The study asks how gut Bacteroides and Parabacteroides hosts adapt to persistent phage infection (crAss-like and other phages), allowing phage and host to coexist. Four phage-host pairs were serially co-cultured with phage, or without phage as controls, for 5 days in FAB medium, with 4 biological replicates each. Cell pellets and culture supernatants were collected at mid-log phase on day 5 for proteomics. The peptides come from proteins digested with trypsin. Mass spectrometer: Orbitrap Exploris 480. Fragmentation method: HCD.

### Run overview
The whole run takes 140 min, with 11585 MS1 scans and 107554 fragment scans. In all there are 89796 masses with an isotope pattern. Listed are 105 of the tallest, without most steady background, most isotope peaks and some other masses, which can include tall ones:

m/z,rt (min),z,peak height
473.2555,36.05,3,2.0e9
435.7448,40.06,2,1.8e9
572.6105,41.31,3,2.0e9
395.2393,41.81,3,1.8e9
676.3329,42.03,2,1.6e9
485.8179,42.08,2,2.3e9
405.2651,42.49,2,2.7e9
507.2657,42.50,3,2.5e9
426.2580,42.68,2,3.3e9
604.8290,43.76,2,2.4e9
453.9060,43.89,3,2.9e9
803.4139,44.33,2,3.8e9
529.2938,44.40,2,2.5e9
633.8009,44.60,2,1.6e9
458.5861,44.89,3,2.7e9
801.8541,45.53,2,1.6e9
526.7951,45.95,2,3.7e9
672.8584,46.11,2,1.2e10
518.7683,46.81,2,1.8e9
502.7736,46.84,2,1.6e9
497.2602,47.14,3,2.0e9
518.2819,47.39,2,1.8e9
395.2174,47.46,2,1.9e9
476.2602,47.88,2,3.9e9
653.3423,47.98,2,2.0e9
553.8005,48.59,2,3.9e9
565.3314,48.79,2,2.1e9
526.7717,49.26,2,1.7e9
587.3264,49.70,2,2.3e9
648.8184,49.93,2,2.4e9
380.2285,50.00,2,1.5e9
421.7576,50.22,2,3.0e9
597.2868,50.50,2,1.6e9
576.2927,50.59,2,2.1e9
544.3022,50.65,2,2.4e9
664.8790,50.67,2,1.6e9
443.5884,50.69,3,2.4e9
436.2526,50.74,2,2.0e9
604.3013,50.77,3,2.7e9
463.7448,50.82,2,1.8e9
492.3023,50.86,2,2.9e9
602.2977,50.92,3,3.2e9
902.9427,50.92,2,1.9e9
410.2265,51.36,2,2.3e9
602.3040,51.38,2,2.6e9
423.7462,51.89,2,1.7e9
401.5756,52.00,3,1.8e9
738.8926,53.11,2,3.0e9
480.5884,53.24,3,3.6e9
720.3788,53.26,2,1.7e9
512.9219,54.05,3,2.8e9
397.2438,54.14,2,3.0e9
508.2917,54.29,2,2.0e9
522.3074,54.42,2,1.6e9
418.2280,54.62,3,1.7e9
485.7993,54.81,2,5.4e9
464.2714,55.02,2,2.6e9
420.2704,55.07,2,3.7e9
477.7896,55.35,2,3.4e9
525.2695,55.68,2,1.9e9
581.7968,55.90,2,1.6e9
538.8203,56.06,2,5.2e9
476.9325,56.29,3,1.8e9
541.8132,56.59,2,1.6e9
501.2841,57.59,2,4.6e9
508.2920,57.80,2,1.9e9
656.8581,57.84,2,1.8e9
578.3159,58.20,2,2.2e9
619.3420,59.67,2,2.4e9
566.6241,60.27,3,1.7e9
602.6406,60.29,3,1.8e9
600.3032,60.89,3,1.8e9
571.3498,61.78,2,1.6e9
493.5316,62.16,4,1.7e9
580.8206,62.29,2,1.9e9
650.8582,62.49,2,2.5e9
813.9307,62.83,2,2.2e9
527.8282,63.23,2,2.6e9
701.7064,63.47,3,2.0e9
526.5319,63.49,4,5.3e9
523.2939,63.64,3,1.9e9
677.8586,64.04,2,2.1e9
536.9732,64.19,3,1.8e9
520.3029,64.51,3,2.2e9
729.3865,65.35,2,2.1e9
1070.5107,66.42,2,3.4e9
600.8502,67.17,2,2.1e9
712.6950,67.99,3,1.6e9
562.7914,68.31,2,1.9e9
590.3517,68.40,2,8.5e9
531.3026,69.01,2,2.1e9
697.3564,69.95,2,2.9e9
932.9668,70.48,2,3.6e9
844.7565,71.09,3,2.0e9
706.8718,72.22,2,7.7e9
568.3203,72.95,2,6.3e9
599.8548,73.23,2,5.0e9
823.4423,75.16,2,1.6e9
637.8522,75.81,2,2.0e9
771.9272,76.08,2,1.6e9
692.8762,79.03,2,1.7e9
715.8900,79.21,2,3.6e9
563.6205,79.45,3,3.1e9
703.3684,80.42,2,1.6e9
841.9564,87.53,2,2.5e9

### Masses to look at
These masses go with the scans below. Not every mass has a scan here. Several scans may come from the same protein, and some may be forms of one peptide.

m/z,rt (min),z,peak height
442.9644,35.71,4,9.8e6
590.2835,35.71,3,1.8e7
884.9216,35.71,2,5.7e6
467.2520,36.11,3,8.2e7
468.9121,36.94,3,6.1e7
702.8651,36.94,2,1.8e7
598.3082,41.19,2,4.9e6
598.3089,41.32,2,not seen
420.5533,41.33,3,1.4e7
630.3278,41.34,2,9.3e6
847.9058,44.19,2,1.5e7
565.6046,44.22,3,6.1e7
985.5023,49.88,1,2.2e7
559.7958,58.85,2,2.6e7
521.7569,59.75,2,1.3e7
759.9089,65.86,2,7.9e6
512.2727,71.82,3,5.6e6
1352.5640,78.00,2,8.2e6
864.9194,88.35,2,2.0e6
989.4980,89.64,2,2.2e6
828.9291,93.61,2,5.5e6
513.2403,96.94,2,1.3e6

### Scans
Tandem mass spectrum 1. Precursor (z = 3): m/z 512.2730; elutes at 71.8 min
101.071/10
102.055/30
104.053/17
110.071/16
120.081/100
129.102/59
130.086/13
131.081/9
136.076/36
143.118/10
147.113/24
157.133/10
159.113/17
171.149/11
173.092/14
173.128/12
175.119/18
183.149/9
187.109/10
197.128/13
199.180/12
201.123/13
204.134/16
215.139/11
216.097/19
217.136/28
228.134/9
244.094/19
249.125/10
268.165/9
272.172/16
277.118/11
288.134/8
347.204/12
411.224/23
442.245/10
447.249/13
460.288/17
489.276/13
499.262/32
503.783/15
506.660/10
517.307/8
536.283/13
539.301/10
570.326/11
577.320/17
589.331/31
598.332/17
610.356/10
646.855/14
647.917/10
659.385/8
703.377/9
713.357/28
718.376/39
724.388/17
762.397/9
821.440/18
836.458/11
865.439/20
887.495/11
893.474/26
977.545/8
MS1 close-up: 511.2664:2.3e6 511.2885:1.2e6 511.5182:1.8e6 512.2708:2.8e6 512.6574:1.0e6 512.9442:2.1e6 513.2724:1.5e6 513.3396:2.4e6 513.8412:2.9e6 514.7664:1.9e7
Likeliest peptide: NELTALGFEIKDGK
Assignment confidence: 99%
Fragment assignments:
m/z 102.055: immonium E
m/z 120.081: immonium F
m/z 129.102: y(1)-H2O
m/z 130.086: y(1)-NH3
m/z 147.113: y(1)
m/z 187.109: y(2)-NH3
m/z 204.134: y(2)
m/z 216.097: a(2)
m/z 244.094: b(2)
m/z 447.249: y(4)
m/z 503.783: y(9)²⁺
m/z 539.301: y(10)²⁺
m/z 836.458: y(7)
m/z 893.474: y(8)

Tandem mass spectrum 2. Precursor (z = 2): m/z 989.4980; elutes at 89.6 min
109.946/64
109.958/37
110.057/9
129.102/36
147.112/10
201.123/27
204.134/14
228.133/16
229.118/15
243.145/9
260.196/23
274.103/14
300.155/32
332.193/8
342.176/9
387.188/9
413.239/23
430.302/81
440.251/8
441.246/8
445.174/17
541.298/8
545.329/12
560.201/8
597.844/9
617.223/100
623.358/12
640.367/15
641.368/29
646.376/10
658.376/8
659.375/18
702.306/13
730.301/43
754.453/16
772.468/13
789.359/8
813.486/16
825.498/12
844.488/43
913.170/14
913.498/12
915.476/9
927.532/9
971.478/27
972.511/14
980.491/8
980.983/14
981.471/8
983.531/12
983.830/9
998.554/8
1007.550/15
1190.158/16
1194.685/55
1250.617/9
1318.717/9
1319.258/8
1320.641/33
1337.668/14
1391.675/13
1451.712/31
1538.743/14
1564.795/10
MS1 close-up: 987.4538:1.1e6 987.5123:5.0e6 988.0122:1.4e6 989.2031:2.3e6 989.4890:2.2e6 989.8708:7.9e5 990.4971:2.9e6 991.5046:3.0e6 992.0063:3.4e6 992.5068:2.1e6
Likeliest peptide: no peptide assigned
Some peaks fit a peptide that may have been co-isolated: DLTGSITNIKGDEIANKPVANPLSALQGK/3 at m/z 988.87, with y(1) 147.112, y(2) 204.134, b(2) 229.118, y(3) 332.193, b(4) 387.188, y(8) 813.486, b(9) 915.476, y(9) 927.532, y(12) 1194.685

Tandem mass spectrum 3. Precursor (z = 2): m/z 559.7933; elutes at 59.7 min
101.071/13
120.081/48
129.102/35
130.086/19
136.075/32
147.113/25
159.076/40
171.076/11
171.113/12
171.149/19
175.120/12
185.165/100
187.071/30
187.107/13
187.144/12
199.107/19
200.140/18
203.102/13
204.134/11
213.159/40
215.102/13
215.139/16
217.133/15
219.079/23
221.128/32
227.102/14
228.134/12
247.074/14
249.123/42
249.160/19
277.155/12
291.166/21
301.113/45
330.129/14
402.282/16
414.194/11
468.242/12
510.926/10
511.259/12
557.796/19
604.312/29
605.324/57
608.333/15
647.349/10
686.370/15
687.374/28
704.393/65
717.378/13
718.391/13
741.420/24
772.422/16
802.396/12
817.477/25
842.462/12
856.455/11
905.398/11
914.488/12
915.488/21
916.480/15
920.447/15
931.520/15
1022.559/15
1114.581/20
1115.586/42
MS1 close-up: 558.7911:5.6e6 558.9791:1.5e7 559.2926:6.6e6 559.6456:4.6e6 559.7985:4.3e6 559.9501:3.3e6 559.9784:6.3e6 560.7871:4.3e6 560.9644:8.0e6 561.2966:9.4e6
Likeliest peptide: DANLVNSLSGK at M+1
Assignment confidence: 90%
Fragment assignments:
m/z 129.102: y(1)-H2O
m/z 130.086: y(1)-NH3
m/z 147.113: y(1)
m/z 159.076: a(2)
m/z 187.071: b(2)
m/z 187.107: y(2)-NH3
m/z 204.134: y(2)
m/z 291.166: y(3)
m/z 301.113: b(3)
m/z 414.194: b(4)
m/z 605.324: y(6)
m/z 704.393: y(7)
m/z 817.477: y(8)
m/z 914.488: y(9)-NH3
m/z 915.488: y(9)-NH3 M+1
m/z 931.520: y(9)

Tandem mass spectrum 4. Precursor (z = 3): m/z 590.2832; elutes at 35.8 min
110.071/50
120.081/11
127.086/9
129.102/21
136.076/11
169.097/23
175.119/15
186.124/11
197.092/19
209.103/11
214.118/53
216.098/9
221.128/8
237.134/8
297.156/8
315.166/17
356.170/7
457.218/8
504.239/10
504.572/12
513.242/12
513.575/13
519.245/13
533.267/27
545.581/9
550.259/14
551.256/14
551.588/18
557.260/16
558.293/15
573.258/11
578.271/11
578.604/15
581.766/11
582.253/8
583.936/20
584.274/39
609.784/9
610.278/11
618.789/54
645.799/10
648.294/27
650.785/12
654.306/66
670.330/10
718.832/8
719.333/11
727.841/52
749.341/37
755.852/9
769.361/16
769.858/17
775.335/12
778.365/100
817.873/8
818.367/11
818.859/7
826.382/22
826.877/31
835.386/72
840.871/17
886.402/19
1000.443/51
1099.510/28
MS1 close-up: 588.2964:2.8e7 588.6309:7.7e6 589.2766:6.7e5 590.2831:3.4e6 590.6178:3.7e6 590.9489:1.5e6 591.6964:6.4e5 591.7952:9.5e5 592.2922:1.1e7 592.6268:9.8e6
Likeliest peptide: VNTFAHVNHTDEQTR
Assignment confidence: 99%
Fragment assignments:
m/z 110.071: immonium H
m/z 120.081: immonium F
m/z 175.119: y(1)
m/z 186.124: a(2)
m/z 197.092: b(2)-NH3
m/z 209.103: int(AH)
m/z 214.118: b(2)
m/z 216.098: int(NT)
m/z 237.134: int(HV)
m/z 297.156: b(3)-H2O
m/z 315.166: b(3)
m/z 356.170: int(FAH)
m/z 457.218: int(TFAH)
m/z 519.245: y(13)³⁺
m/z 533.267: b(5)
m/z 550.259: y(9)²⁺
m/z 557.260: y(14)³⁺
m/z 584.274: p-H2O³⁺
m/z 609.784: b(11)-H2O²⁺
m/z 610.278: b(11)-NH3²⁺
m/z 618.789: b(11)²⁺
m/z 645.799: y(11)-NH3²⁺
m/z 648.294: y(5)
m/z 654.306: y(11)²⁺
m/z 670.330: b(6)
m/z 718.832: y(12)-H2O²⁺
m/z 719.333: y(12)-NH3²⁺
m/z 727.841: y(12)²⁺
m/z 749.341: y(6)
m/z 769.361: y(13)-H2O²⁺
m/z 769.858: y(13)-NH3²⁺
m/z 778.365: y(13)²⁺
m/z 826.382: y(14)-H2O²⁺
m/z 826.877: y(14)-NH3²⁺
m/z 835.386: y(14)²⁺
m/z 886.402: y(7)
m/z 1000.443: y(8)
m/z 1099.510: y(9)

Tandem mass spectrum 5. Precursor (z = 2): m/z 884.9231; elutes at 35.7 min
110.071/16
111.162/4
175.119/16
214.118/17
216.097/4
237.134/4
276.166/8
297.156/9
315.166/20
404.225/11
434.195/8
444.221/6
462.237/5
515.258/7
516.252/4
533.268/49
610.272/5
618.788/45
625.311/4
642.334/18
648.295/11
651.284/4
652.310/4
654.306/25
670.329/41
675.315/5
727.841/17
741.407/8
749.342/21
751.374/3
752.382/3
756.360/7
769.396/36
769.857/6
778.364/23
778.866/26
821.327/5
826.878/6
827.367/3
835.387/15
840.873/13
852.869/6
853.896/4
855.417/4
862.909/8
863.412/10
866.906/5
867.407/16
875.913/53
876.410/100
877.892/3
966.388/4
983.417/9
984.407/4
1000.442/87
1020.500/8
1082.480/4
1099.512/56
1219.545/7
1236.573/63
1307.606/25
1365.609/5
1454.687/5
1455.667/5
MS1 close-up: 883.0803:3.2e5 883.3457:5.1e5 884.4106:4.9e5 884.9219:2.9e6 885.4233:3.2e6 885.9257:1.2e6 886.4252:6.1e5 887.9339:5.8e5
The same neutral mass as scan 4, in a different charge state and at about the same time. The peaks in common include scan 4's y(5), y(6), y(8), y(9), y(11)²⁺, y(12)²⁺, y(13)²⁺ and y(14)²⁺.
Likeliest peptide: VNTFAHVNHTDEQTR
Assignment confidence: 99%
Fragment assignments:
m/z 110.071: immonium H
m/z 175.119: y(1)
m/z 214.118: b(2)
m/z 216.097: int(NT)
m/z 237.134: int(HV)
m/z 276.166: y(2)
m/z 297.156: b(3)-H2O
m/z 315.166: b(3)
m/z 404.225: y(3)
m/z 444.221: b(4)-H2O
m/z 462.237: b(4)
m/z 515.258: b(5)-H2O
m/z 533.268: b(5)
m/z 610.272: b(11)-NH3²⁺
m/z 618.788: b(11)²⁺
m/z 642.334: a(6)
m/z 648.295: y(5)
m/z 654.306: y(11)²⁺
m/z 670.329: b(6)
m/z 727.841: y(12)²⁺
m/z 741.407: a(7)
m/z 749.342: y(6)
m/z 769.396: b(7)
m/z 769.857: y(13)-NH3²⁺
m/z 778.364: y(13)²⁺
m/z 778.866: y(13)²⁺ M+1
m/z 826.878: y(14)-NH3²⁺
m/z 835.387: y(14)²⁺
m/z 875.913: p-H2O²⁺
m/z 876.410: p-NH3²⁺
m/z 983.417: y(8)-NH3
m/z 1000.442: y(8)
m/z 1020.500: b(9)
m/z 1082.480: y(9)-NH3
m/z 1099.512: y(9)
m/z 1219.545: b(11)-NH3
m/z 1236.573: b(11)
m/z 1307.606: y(11)
m/z 1365.609: b(12)
m/z 1454.687: y(12)

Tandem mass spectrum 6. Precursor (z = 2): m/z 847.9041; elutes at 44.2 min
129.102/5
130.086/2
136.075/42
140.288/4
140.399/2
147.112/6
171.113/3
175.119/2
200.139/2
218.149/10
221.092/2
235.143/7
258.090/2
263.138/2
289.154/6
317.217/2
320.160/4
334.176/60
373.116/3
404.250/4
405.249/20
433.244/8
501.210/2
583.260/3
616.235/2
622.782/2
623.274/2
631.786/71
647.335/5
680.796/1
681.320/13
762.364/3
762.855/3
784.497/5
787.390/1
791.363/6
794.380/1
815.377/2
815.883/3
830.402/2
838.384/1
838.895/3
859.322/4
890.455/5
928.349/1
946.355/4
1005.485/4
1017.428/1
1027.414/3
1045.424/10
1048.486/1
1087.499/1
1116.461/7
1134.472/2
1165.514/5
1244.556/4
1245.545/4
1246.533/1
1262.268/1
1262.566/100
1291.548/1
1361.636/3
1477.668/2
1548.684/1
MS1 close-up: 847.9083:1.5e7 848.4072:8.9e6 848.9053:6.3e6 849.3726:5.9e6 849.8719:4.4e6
Likeliest peptide: IGYVPC[Carbamidomethyl]DKDNESVAK
Assignment confidence: 99%
Fragment assignments:
m/z 129.102: y(1)-H2O
m/z 130.086: y(1)-NH3
m/z 136.075: immonium Y
m/z 147.112: y(1)
m/z 171.113: b(2)
m/z 200.139: y(2)-H2O
m/z 218.149: y(2)
m/z 221.092: int(GY)
m/z 235.143: int(YV-CO)
m/z 258.090: int(PC[Carbamidomethyl])
m/z 263.138: int(YV)
m/z 317.217: y(3)
m/z 320.160: int(GYV)
m/z 334.176: b(3)
m/z 373.116: int(PC[Carbamidomethyl]D)
m/z 404.250: y(4)
m/z 405.249: a(4)
m/z 433.244: b(4)
m/z 501.210: int(PC[Carbamidomethyl]DK)
m/z 583.260: y(10)²⁺
m/z 616.235: int(PC[Carbamidomethyl]DKD)
m/z 622.782: y(11)-H2O²⁺
m/z 623.274: y(11)-NH3²⁺
m/z 631.786: y(11)²⁺
m/z 647.335: y(6)
m/z 680.796: b(12)-H2O²⁺
m/z 681.320: y(12)²⁺
m/z 762.364: y(7)
m/z 762.855: y(13)²⁺
m/z 791.363: y(14)²⁺
m/z 838.895: p-H2O²⁺
m/z 890.455: y(8)
m/z 1005.485: y(9)
m/z 1165.514: y(10)
m/z 1244.556: y(11)-H2O
m/z 1245.545: y(11)-NH3
m/z 1262.566: y(11)
m/z 1361.636: y(12)
m/z 1477.668: b(13)
m/z 1548.684: b(14)

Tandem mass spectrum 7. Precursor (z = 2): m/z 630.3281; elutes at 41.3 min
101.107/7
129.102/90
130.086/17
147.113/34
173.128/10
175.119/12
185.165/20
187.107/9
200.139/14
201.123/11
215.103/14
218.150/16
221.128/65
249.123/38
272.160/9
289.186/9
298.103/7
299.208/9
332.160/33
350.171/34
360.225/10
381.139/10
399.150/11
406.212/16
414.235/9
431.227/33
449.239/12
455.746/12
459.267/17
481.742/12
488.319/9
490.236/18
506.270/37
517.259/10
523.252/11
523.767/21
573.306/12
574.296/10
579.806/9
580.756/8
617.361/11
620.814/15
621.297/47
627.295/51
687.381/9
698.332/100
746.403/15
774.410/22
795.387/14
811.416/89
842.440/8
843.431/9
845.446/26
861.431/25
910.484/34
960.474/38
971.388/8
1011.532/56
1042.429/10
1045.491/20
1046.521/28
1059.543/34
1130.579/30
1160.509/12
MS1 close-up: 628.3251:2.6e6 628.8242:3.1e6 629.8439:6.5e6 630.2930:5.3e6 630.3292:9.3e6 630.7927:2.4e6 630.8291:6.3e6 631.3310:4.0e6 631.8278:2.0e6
Likeliest peptide: TFTVIAHNNSR
Assignment confidence: 99%
Fragment assignments:
m/z 173.128: int(TV-CO)
m/z 175.119: y(1)
m/z 201.123: int(TV)
m/z 221.128: a(2)
m/z 249.123: b(2)
m/z 332.160: b(3)-H2O
m/z 350.171: b(3)
m/z 406.212: y(7)²⁺
m/z 431.227: b(4)-H2O
m/z 449.239: b(4)
m/z 455.746: y(8)²⁺
m/z 490.236: y(4)
m/z 506.270: y(9)²⁺
m/z 579.806: y(10)²⁺
m/z 627.295: y(5)
m/z 698.332: y(6)
m/z 811.416: y(7)
m/z 910.484: y(8)
m/z 1011.532: y(9)

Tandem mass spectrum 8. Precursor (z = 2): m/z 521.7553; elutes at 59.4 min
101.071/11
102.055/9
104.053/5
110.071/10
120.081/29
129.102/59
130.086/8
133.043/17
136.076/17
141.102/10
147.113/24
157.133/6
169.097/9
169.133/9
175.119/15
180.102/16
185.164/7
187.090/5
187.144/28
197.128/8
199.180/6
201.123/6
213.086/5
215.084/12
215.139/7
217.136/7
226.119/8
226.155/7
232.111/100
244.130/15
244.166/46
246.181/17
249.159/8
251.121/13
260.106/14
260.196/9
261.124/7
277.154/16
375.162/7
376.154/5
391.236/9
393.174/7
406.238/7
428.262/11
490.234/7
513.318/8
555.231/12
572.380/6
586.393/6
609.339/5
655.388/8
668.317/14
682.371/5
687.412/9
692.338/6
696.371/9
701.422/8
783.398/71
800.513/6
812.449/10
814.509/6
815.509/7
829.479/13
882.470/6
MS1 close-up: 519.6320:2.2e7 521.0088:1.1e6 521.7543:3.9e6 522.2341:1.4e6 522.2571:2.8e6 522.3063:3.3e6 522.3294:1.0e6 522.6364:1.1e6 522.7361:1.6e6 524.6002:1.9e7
Likeliest peptide: C[Carbamidomethyl]VSSAFFPK
Assignment confidence: 99%
Fragment assignments:
m/z 120.081: immonium F
m/z 129.102: y(1)-H2O
m/z 130.086: y(1)-NH3
m/z 133.043: a(1)
m/z 147.113: y(1)
m/z 226.155: y(2)-H2O
m/z 232.111: a(2)
m/z 244.166: y(2)
m/z 260.106: b(2)
m/z 391.236: y(3)
m/z 393.174: int(SSAF)
m/z 609.339: y(5)
m/z 696.371: y(6)
m/z 783.398: y(7)
m/z 882.470: y(8)

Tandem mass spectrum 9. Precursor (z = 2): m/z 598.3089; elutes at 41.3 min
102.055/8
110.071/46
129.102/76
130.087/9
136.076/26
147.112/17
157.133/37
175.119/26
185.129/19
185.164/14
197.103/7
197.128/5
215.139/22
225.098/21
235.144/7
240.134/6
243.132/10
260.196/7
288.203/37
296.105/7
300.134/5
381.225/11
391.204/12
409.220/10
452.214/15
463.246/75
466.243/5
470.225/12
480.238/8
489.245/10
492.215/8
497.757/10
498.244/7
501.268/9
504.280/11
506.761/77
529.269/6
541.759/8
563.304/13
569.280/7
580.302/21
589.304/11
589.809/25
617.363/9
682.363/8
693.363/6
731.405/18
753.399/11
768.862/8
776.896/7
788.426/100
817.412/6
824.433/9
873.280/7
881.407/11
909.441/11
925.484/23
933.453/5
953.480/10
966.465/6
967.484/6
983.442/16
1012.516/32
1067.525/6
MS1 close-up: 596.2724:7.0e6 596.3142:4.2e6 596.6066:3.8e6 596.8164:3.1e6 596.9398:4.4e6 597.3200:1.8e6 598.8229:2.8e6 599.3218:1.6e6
Likeliest peptide: EIEAALQEHR
Assignment confidence: 95%
Fragment assignments:
m/z 102.055: a(1)
m/z 110.071: immonium H
m/z 175.119: y(1)
m/z 215.139: a(2)
m/z 243.132: b(2)
m/z 569.280: y(4)
m/z 589.304: p-H2O²⁺
m/z 682.363: y(5)
m/z 753.399: y(6)
m/z 824.433: y(7)
m/z 953.480: y(8)

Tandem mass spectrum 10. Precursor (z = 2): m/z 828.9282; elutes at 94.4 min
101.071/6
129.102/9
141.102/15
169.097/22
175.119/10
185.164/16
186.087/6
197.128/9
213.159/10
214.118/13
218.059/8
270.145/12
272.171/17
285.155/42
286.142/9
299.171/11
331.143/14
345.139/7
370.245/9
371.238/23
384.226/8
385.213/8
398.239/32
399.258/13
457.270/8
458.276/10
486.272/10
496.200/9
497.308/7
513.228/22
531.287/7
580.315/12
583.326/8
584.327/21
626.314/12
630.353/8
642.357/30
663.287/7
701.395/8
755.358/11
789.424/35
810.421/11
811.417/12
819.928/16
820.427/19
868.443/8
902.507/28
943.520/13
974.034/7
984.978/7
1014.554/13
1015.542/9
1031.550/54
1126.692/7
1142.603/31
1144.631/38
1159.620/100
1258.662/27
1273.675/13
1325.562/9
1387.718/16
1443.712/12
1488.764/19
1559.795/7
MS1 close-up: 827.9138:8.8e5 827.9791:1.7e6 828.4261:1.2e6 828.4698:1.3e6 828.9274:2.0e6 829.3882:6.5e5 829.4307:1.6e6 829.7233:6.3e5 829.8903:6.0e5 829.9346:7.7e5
Likeliest peptide: PATNEIELFGVDVPR
Assignment confidence: 90%
Fragment assignments:
m/z 141.102: a(2)
m/z 169.097: b(2)
m/z 175.119: y(1)
m/z 197.128: int(VP)
m/z 270.145: b(3)
m/z 272.171: y(2)
m/z 345.139: int(TNE)
m/z 371.238: y(3)
m/z 486.272: y(4)
m/z 496.200: b(5)-NH3
m/z 513.228: b(5)
m/z 626.314: b(6)
m/z 642.357: y(6)
m/z 755.358: b(7)
m/z 789.424: y(7)
m/z 819.928: p-H2O²⁺
m/z 820.427: p-NH3²⁺
m/z 868.443: b(8)
m/z 902.507: y(8)
m/z 1031.550: y(9)
m/z 1144.631: y(10)
m/z 1273.675: y(11)
m/z 1387.718: y(12)
m/z 1488.764: y(13)
m/z 1559.795: y(14)

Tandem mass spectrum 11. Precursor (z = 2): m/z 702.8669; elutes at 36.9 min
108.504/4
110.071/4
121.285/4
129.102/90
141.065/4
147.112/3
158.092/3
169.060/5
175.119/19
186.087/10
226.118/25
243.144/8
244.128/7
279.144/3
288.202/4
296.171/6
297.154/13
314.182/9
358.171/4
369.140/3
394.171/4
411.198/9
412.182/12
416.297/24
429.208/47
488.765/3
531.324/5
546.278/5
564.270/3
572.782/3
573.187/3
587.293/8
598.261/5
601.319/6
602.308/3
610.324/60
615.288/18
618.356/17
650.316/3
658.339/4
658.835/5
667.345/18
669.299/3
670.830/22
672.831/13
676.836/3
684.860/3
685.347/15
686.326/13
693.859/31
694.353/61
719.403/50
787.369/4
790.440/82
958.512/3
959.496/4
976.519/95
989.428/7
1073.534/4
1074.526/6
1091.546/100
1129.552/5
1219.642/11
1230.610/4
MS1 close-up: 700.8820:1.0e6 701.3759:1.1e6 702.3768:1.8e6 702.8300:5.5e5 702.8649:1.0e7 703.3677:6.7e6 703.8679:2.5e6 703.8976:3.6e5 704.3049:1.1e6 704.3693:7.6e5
Likeliest peptide: ANKDWATSDKIR
Assignment confidence: 99%
Fragment assignments:
m/z 158.092: a(2)
m/z 169.060: b(2)-NH3
m/z 175.119: y(1)
m/z 186.087: b(2)
m/z 243.144: int(NK)
m/z 244.128: int(KD)
m/z 288.202: y(2)
m/z 296.171: b(3)-H2O
m/z 297.154: b(3)-NH3
m/z 314.182: b(3)
m/z 358.171: int(NKD)
m/z 411.198: b(4)-H2O
m/z 412.182: b(4)-NH3
m/z 416.297: y(3)
m/z 429.208: b(4)
m/z 488.765: y(8)²⁺
m/z 531.324: y(4)
m/z 546.278: y(9)²⁺
m/z 587.293: a(5)
m/z 598.261: b(5)-NH3
m/z 610.324: y(10)²⁺
m/z 615.288: b(5)
m/z 618.356: y(5)
m/z 658.339: y(11)-H2O²⁺
m/z 658.835: y(11)-NH3²⁺
m/z 667.345: y(11)²⁺
m/z 669.299: b(6)-NH3
m/z 686.326: b(6)
m/z 693.859: p-H2O²⁺
m/z 694.353: p-NH3²⁺
m/z 719.403: y(6)
m/z 787.369: b(7)
m/z 790.440: y(7)
m/z 958.512: y(8)-H2O
m/z 959.496: y(8)-NH3
m/z 976.519: y(8)
m/z 989.428: b(9)
m/z 1073.534: y(9)-H2O
m/z 1074.526: y(9)-NH3
m/z 1091.546: y(9)
m/z 1219.642: y(10)
m/z 1230.610: b(11)

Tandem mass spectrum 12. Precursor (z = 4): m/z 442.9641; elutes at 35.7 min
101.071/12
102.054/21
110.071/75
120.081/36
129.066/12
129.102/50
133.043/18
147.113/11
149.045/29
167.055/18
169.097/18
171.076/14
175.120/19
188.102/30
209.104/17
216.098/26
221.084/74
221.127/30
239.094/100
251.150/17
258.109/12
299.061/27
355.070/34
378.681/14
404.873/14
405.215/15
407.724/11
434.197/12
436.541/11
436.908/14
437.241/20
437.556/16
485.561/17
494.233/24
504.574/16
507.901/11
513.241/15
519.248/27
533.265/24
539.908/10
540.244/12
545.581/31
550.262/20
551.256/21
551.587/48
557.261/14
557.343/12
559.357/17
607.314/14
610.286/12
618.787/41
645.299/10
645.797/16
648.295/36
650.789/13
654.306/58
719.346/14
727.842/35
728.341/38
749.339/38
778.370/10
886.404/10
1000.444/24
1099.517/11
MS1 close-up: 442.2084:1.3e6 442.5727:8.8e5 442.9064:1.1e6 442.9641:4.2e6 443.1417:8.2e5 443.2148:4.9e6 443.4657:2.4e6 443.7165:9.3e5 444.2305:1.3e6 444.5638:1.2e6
The same neutral mass as scan 4, in a different charge state and at about the same time. Recurring here: that scan's y(8), y(9), y(9)²⁺, y(11)²⁺, y(12)²⁺, y(13)²⁺, y(13)³⁺ and y(14)³⁺.
Likeliest peptide: VNTFAHVNHTDEQTR
Assignment confidence: 99%
Fragment assignments:
m/z 101.071: immonium Q
m/z 102.054: immonium E
m/z 110.071: immonium H
m/z 120.081: immonium F
m/z 175.120: y(1)
m/z 436.541: y(11)³⁺
m/z 485.561: y(12)³⁺
m/z 519.248: y(13)³⁺
m/z 533.265: b(5)
m/z 550.262: y(9)²⁺
m/z 557.261: y(14)³⁺
m/z 610.286: b(11)-NH3²⁺
m/z 618.787: b(11)²⁺
m/z 645.299: y(11)-H2O²⁺
m/z 645.797: y(11)-NH3²⁺
m/z 648.295: y(5)
m/z 654.306: y(11)²⁺
m/z 727.842: y(12)²⁺
m/z 728.341: y(12)²⁺ M+1
m/z 749.339: y(6)
m/z 778.370: y(13)²⁺
m/z 886.404: y(7)
m/z 1000.444: y(8)
m/z 1099.517: y(9)

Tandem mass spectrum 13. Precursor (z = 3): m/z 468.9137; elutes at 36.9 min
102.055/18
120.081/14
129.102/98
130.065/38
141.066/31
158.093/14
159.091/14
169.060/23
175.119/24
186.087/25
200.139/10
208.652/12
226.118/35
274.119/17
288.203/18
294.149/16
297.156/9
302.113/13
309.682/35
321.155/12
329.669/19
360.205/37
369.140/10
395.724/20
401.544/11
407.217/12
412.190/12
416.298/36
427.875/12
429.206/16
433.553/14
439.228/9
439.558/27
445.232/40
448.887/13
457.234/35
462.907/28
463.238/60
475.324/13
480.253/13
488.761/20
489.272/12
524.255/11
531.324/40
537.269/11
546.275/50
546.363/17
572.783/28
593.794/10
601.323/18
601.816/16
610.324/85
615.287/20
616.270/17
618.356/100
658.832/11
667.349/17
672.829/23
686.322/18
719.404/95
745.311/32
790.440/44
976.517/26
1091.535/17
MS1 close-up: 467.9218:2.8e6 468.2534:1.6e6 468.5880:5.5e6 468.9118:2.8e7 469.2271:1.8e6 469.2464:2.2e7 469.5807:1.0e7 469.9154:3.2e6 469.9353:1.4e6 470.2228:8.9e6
The same neutral mass as scan 11, at another charge and at about the same time. Recurring here: scan 11's y(5), y(6), y(7), y(8), y(8)²⁺, y(9)²⁺, y(10)²⁺ and y(11)²⁺.
Likeliest peptide: ANKDWATSDKIR
Assignment confidence: 99%
Fragment assignments:
m/z 158.093: a(2)
m/z 159.091: immonium W
m/z 169.060: b(2)-NH3
m/z 175.119: y(1)
m/z 186.087: b(2)
m/z 200.139: y(3)-NH3²⁺
m/z 208.652: y(3)²⁺
m/z 274.119: int(DW-CO)
m/z 288.203: y(2)
m/z 297.156: b(3)-NH3
m/z 302.113: int(DW)
m/z 309.682: y(5)²⁺
m/z 360.205: y(6)²⁺
m/z 395.724: y(7)²⁺
m/z 407.217: y(10)³⁺
m/z 416.298: y(3)
m/z 429.206: b(4)
m/z 445.232: y(11)³⁺
m/z 462.907: p-H2O³⁺
m/z 463.238: p-NH3³⁺
m/z 480.253: y(8)-NH3²⁺
m/z 488.761: y(8)²⁺
m/z 531.324: y(4)
m/z 537.269: y(9)-H2O²⁺
m/z 546.275: y(9)²⁺
m/z 601.323: y(5)-NH3
m/z 601.816: y(10)-NH3²⁺
m/z 610.324: y(10)²⁺
m/z 615.287: b(5)
m/z 618.356: y(5)
m/z 658.832: y(11)-NH3²⁺
m/z 667.349: y(11)²⁺
m/z 686.322: b(6)
m/z 719.404: y(6)
m/z 790.440: y(7)
m/z 976.517: y(8)

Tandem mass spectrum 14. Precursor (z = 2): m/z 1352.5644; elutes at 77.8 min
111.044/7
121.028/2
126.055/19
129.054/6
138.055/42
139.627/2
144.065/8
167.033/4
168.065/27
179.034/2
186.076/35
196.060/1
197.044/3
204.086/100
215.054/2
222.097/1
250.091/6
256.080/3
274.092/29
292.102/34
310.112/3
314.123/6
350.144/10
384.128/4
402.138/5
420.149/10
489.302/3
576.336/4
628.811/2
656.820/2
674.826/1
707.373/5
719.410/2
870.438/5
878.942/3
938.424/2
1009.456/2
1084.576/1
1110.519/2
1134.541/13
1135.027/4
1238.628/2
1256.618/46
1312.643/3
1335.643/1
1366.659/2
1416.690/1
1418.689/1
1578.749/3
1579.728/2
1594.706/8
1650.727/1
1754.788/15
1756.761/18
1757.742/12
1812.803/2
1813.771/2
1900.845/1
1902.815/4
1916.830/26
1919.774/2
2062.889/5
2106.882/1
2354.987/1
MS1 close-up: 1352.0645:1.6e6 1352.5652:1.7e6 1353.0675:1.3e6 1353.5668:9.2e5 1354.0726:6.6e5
Likeliest peptide: no peptide assigned

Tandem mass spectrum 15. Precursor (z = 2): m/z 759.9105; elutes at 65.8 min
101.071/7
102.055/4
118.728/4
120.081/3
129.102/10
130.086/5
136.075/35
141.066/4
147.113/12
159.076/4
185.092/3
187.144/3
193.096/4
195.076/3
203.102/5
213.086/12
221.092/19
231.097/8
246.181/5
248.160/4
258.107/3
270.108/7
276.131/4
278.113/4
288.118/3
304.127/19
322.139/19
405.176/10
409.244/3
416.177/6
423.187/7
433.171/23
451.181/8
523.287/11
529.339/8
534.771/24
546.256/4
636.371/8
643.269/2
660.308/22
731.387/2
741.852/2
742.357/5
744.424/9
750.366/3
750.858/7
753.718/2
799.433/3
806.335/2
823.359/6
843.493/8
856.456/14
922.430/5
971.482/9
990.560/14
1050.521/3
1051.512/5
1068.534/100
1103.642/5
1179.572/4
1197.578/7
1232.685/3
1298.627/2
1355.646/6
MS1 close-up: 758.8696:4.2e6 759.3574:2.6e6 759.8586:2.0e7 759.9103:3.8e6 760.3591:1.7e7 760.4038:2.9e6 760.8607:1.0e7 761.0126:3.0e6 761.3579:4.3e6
Likeliest peptide: ASQELFVSQPAITK
Assignment confidence: 99%
Fragment assignments:
m/z 101.071: immonium Q
m/z 102.055: immonium E
m/z 120.081: immonium F
m/z 129.102: y(1)-H2O
m/z 130.086: y(1)-NH3
m/z 141.066: b(2)-H2O
m/z 147.113: y(1)
m/z 159.076: b(2)
m/z 248.160: y(2)
m/z 270.108: b(3)-NH3
m/z 416.177: b(4)
m/z 529.339: y(5)
m/z 744.424: y(7)
m/z 843.493: y(8)
m/z 990.560: y(9)
m/z 1103.642: y(10)
m/z 1232.685: y(11)
Probably mixed in: YGTEPDGYINYVK/2 at m/z 759.86, with b(2) 221.092, y(2) 246.181, b(3) 322.139, y(3) 409.244, b(4) 451.181, y(4) 523.287, y(5) 636.371, y(6) 799.433, y(7) 856.456, y(8) 971.482, y(9) 1068.534, y(10) 1197.578, y(11) 1298.627, y(12) 1355.646

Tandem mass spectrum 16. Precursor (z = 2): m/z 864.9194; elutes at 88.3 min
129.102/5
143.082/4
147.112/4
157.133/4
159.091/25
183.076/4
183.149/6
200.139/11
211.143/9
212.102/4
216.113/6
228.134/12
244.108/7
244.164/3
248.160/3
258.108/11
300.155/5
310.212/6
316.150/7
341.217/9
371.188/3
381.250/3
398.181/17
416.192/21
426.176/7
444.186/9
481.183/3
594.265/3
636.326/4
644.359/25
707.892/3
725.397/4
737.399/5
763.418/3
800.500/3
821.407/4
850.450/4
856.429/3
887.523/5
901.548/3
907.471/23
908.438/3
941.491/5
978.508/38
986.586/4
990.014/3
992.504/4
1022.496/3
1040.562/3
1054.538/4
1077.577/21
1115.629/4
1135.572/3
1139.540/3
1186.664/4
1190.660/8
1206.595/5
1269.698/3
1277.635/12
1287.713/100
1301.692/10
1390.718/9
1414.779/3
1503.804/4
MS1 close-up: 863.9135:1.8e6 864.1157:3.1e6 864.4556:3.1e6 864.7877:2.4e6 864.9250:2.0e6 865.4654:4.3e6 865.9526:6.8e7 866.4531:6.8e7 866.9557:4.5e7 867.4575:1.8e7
Likeliest peptide: C[Pyro-carbamidomethyl]LSHLLNSPGNFTASK
Assignment confidence: 35%
Also possible: none of these (65%)
Fragment assignments:
m/z 129.102: y(1)-H2O
m/z 147.112: y(1)
m/z 481.183: b(4)
m/z 594.265: b(5)
m/z 821.407: b(7)
m/z 908.438: b(8)
m/z 1022.496: y(10)
m/z 1135.572: y(11)

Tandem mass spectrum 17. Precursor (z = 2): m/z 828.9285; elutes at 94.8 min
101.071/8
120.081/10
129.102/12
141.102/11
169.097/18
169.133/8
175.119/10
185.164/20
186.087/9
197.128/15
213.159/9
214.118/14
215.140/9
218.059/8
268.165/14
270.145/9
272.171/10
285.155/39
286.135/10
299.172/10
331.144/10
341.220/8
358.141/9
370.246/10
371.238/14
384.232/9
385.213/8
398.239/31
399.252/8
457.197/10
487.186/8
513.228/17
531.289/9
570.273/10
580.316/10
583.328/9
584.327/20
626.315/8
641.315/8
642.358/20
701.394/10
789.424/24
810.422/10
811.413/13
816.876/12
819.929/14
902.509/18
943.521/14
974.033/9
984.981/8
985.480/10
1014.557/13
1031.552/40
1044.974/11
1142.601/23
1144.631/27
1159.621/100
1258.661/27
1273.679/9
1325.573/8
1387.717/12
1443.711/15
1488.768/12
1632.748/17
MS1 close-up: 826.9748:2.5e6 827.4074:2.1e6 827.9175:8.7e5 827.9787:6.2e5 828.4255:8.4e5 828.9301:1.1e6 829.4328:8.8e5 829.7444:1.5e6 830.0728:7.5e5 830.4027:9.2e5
Same precursor as scan 10 and at about the same time. The peaks in common include scan 10's y(6), y(7), y(8), y(9), y(10), y(11), y(12) and y(13).
Likeliest peptide: PATNEIELFGVDVPR
Assignment confidence: 90%
Fragment assignments:
m/z 120.081: immonium F
m/z 141.102: a(2)
m/z 169.097: b(2)
m/z 175.119: y(1)
m/z 270.145: b(3)
m/z 272.171: y(2)
m/z 371.238: y(3)
m/z 513.228: b(5)
m/z 626.315: b(6)
m/z 642.358: y(6)
m/z 789.424: y(7)
m/z 819.929: p-H2O²⁺
m/z 902.509: y(8)
m/z 1031.552: y(9)
m/z 1144.631: y(10)
m/z 1273.679: y(11)
m/z 1387.717: y(12)
m/z 1488.768: y(13)

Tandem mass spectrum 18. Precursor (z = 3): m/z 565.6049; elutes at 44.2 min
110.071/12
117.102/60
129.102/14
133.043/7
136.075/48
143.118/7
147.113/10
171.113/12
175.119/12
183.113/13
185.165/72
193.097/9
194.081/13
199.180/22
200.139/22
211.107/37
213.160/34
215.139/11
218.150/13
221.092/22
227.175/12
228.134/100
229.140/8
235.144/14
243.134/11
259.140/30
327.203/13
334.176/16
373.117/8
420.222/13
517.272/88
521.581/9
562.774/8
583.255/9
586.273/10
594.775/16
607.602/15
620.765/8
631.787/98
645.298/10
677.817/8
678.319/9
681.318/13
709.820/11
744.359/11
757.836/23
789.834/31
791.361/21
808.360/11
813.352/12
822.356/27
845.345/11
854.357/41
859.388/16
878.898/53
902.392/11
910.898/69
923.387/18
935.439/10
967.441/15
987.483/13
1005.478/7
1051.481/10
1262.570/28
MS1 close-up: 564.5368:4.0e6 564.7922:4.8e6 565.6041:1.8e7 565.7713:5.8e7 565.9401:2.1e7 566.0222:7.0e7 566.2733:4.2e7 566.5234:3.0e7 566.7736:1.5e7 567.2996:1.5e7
Same neutral mass as scan 6, at another charge and at about the same time. The peaks in common include scan 6's y(1), y(2), y(9), y(10)²⁺, y(11), y(11)²⁺, y(12)²⁺ and y(14)²⁺.
Likeliest peptide: IGYVPC[Carbamidomethyl]DKDNESVAK
Assignment confidence: 99%
Fragment assignments:
m/z 129.102: y(1)-H2O
m/z 133.043: immonium C(cam)
m/z 136.075: immonium Y
m/z 143.118: a(2)
m/z 147.113: y(1)
m/z 171.113: b(2)
m/z 200.139: y(2)-H2O
m/z 218.150: y(2)
m/z 334.176: b(3)
m/z 373.117: int(PC[Carbamidomethyl]D)
m/z 583.255: y(10)²⁺
m/z 631.787: y(11)²⁺
m/z 681.318: y(12)²⁺
m/z 744.359: y(7)-H2O
m/z 791.361: y(14)²⁺
m/z 987.483: y(9)-H2O
m/z 1005.478: y(9)
m/z 1262.570: y(11)
Probably mixed in: VQVILEC[Carbamidomethyl]TEHKDSGM[Oxidation]PGTSR/4 at m/z 565.77, with y(1) 175.119, b(2) 228.134, b(3) 327.203, y(4) 420.222, y(5) 517.272, y(8) 808.360, y(9) 923.387, y(10) 1051.481

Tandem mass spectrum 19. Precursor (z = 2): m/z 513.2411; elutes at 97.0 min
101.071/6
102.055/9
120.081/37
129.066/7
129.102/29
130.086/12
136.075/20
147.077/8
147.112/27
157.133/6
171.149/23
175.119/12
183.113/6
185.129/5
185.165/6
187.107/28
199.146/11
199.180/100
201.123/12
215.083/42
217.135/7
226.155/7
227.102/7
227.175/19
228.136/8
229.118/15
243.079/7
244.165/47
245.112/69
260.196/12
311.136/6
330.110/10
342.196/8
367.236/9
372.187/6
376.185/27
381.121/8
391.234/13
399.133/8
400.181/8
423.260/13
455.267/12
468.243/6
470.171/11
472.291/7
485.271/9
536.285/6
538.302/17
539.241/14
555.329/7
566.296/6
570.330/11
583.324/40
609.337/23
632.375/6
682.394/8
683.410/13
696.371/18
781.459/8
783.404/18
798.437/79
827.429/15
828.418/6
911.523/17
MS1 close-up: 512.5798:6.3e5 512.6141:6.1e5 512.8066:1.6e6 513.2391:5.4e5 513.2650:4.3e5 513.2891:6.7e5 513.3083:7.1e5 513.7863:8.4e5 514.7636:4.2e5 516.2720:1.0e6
Relative to scan 8, the neutral mass is about 17.03 Da lighter. Shared peaks include scan 8's y(1), y(2), y(3), y(5), y(6) and y(7). Shifted by that mass: scan 8's b(2) to 243.079.
Likeliest peptide: C[Pyro-carbamidomethyl]VSSAFFPK
Assignment confidence: 75%
Also possible: none of these (25%)
Fragment assignments:
m/z 120.081: immonium F
m/z 129.102: y(1)-H2O
m/z 130.086: y(1)-NH3
m/z 147.112: y(1)
m/z 215.083: a(2)
m/z 226.155: y(2)-H2O
m/z 243.079: b(2)
m/z 244.165: y(2)
m/z 330.110: b(3)
m/z 391.234: y(3)
m/z 399.133: b(4)-H2O
m/z 470.171: b(5)-H2O
m/z 538.302: y(4)
m/z 609.337: y(5)
m/z 696.371: y(6)
m/z 783.404: y(7)

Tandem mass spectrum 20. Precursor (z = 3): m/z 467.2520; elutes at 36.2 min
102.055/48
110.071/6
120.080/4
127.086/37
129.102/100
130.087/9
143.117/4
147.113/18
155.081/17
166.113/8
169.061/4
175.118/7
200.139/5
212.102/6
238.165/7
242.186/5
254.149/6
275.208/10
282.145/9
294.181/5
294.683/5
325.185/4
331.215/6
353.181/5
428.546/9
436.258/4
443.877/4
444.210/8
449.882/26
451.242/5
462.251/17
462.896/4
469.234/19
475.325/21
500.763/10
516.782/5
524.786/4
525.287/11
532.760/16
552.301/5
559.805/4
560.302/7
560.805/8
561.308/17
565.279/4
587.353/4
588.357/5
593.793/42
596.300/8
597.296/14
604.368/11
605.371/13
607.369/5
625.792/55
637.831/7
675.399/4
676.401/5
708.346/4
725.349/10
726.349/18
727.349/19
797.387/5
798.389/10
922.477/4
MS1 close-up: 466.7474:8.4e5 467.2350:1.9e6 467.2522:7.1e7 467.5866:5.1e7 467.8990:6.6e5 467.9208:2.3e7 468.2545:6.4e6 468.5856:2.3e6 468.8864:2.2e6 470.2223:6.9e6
Likeliest peptide: no peptide assigned

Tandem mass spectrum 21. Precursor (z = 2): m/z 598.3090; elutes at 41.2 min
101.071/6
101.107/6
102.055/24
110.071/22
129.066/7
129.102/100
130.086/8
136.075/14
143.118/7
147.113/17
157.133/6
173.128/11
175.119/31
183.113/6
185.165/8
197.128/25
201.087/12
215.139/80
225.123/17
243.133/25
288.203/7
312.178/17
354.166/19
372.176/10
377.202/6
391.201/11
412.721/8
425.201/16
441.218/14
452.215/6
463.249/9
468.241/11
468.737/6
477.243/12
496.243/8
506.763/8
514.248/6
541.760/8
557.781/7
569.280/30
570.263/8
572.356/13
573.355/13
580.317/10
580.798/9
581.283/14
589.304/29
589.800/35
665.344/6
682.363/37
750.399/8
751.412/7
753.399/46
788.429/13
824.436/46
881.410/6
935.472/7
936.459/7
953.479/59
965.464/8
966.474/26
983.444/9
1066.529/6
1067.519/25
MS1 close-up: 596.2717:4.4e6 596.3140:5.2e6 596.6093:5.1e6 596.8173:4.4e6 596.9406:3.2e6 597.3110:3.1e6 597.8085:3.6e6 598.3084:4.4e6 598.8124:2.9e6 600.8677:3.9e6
Same precursor as scan 9 and at about the same time. Shared peaks include that scan's b(2), y(1), y(4), y(5), y(6), y(7) and y(8).
Likeliest peptide: EIEAALQEHR
Assignment confidence: 99%
Fragment assignments:
m/z 101.071: immonium Q
m/z 102.055: a(1)
m/z 110.071: immonium H
m/z 175.119: y(1)
m/z 201.087: int(EA)
m/z 215.139: a(2)
m/z 225.123: b(2)-H2O
m/z 243.133: b(2)
m/z 312.178: y(2)
m/z 354.166: b(3)-H2O
m/z 372.176: b(3)
m/z 377.202: y(6)²⁺
m/z 412.721: y(7)²⁺
m/z 425.201: b(4)-H2O
m/z 441.218: y(3)
m/z 468.241: y(8)-H2O²⁺
m/z 477.243: y(8)²⁺
m/z 496.243: b(5)-H2O
m/z 514.248: b(5)
m/z 569.280: y(4)
m/z 589.304: p-H2O²⁺
m/z 589.800: p-H2O²⁺ M+1
m/z 682.363: y(5)
m/z 753.399: y(6)
m/z 824.436: y(7)
m/z 935.472: y(8)-H2O
m/z 936.459: y(8)-NH3
m/z 953.479: y(8)

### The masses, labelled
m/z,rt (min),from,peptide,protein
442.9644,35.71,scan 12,VNTFAHVNHTDEQTR,Xylulose kinase (A0A6N2TVB5)
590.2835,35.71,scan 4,VNTFAHVNHTDEQTR,Xylulose kinase (A0A6N2TVB5)
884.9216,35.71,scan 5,VNTFAHVNHTDEQTR,Xylulose kinase (A0A6N2TVB5)
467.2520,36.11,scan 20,unknown,-
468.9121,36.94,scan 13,ANKDWATSDKIR,cysS
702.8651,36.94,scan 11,ANKDWATSDKIR,cysS
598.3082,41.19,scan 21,EIEAALQEHR,LysR substrate binding domain protein (A0A139KLR2)
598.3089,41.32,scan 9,EIEAALQEHR,LysR substrate binding domain protein (A0A139KLR2)
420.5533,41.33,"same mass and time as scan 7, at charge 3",TFTVIAHNNSR,Glycosyl hydrolase family 92 (A0A6N2WGP6)
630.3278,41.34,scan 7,TFTVIAHNNSR,Glycosyl hydrolase family 92 (A0A6N2WGP6)
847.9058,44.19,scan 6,IGYVPC[Carbamidomethyl]DKDNESVAK,Glycosyl hydrolase family 92 (A0A6N2WGP6)
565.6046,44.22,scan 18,IGYVPC[Carbamidomethyl]DKDNESVAK,Glycosyl hydrolase family 92 (A0A6N2WGP6)
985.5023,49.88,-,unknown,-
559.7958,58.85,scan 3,DANLVNSLSGK at M+1,SusC/RagA family TonB-linked outer membrane protein (A0A3E4L0X7)
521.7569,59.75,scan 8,C[Carbamidomethyl]VSSAFFPK,Xylulose kinase (A0A6N2TVB5)
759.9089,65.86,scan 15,ASQELFVSQPAITK,LysR substrate binding domain protein (A0A139KLR2)
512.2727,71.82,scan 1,NELTALGFEIKDGK,cysS
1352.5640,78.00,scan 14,unknown,-
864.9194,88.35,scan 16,C[Pyro-carbamidomethyl]LSHLLNSPGNFTASK (only a guess),"Xylulose kinase (A0A6N2TVB5), if the peptide is right"
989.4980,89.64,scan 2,unknown,-
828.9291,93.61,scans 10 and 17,PATNEIELFGVDVPR,CoA-binding protein (A0AAQ0LK12)
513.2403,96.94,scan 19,C[Pyro-carbamidomethyl]VSSAFFPK (uncertain),"Xylulose kinase (A0A6N2TVB5), if the peptide is right"

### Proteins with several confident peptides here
- Scans 1, 11 and 13: 2 peptides of Cysteine--tRNA ligase (cysS, A0A6N2X1I6, Bacteroides intestinalis). These scans cover residues 457-482 of its 491 residues.
- Scans 4, 5, 8 and 12: 2 peptides of Xylulose kinase (xylB_2, A0A6N2TVB5, Bacteroides intestinalis). These scans cover residues 25-33 and 283-297 of its 496 residues. Scans 16 and 19 may belong here too.
- Scans 6, 7 and 18: 2 peptides of Glycosyl hydrolase family 92 (BILFYP9_03468, A0A6N2WGP6, Bacteroides intestinalis). These scans cover residues 470-484 and 704-714 of its 755 residues.
- Scans 9, 15 and 21: 2 peptides of LysR substrate binding domain protein (HMPREF2531_05453, A0A139KLR2, Bacteroides intestinalis). These scans cover residues 21-34 and 131-140 of its 298 residues.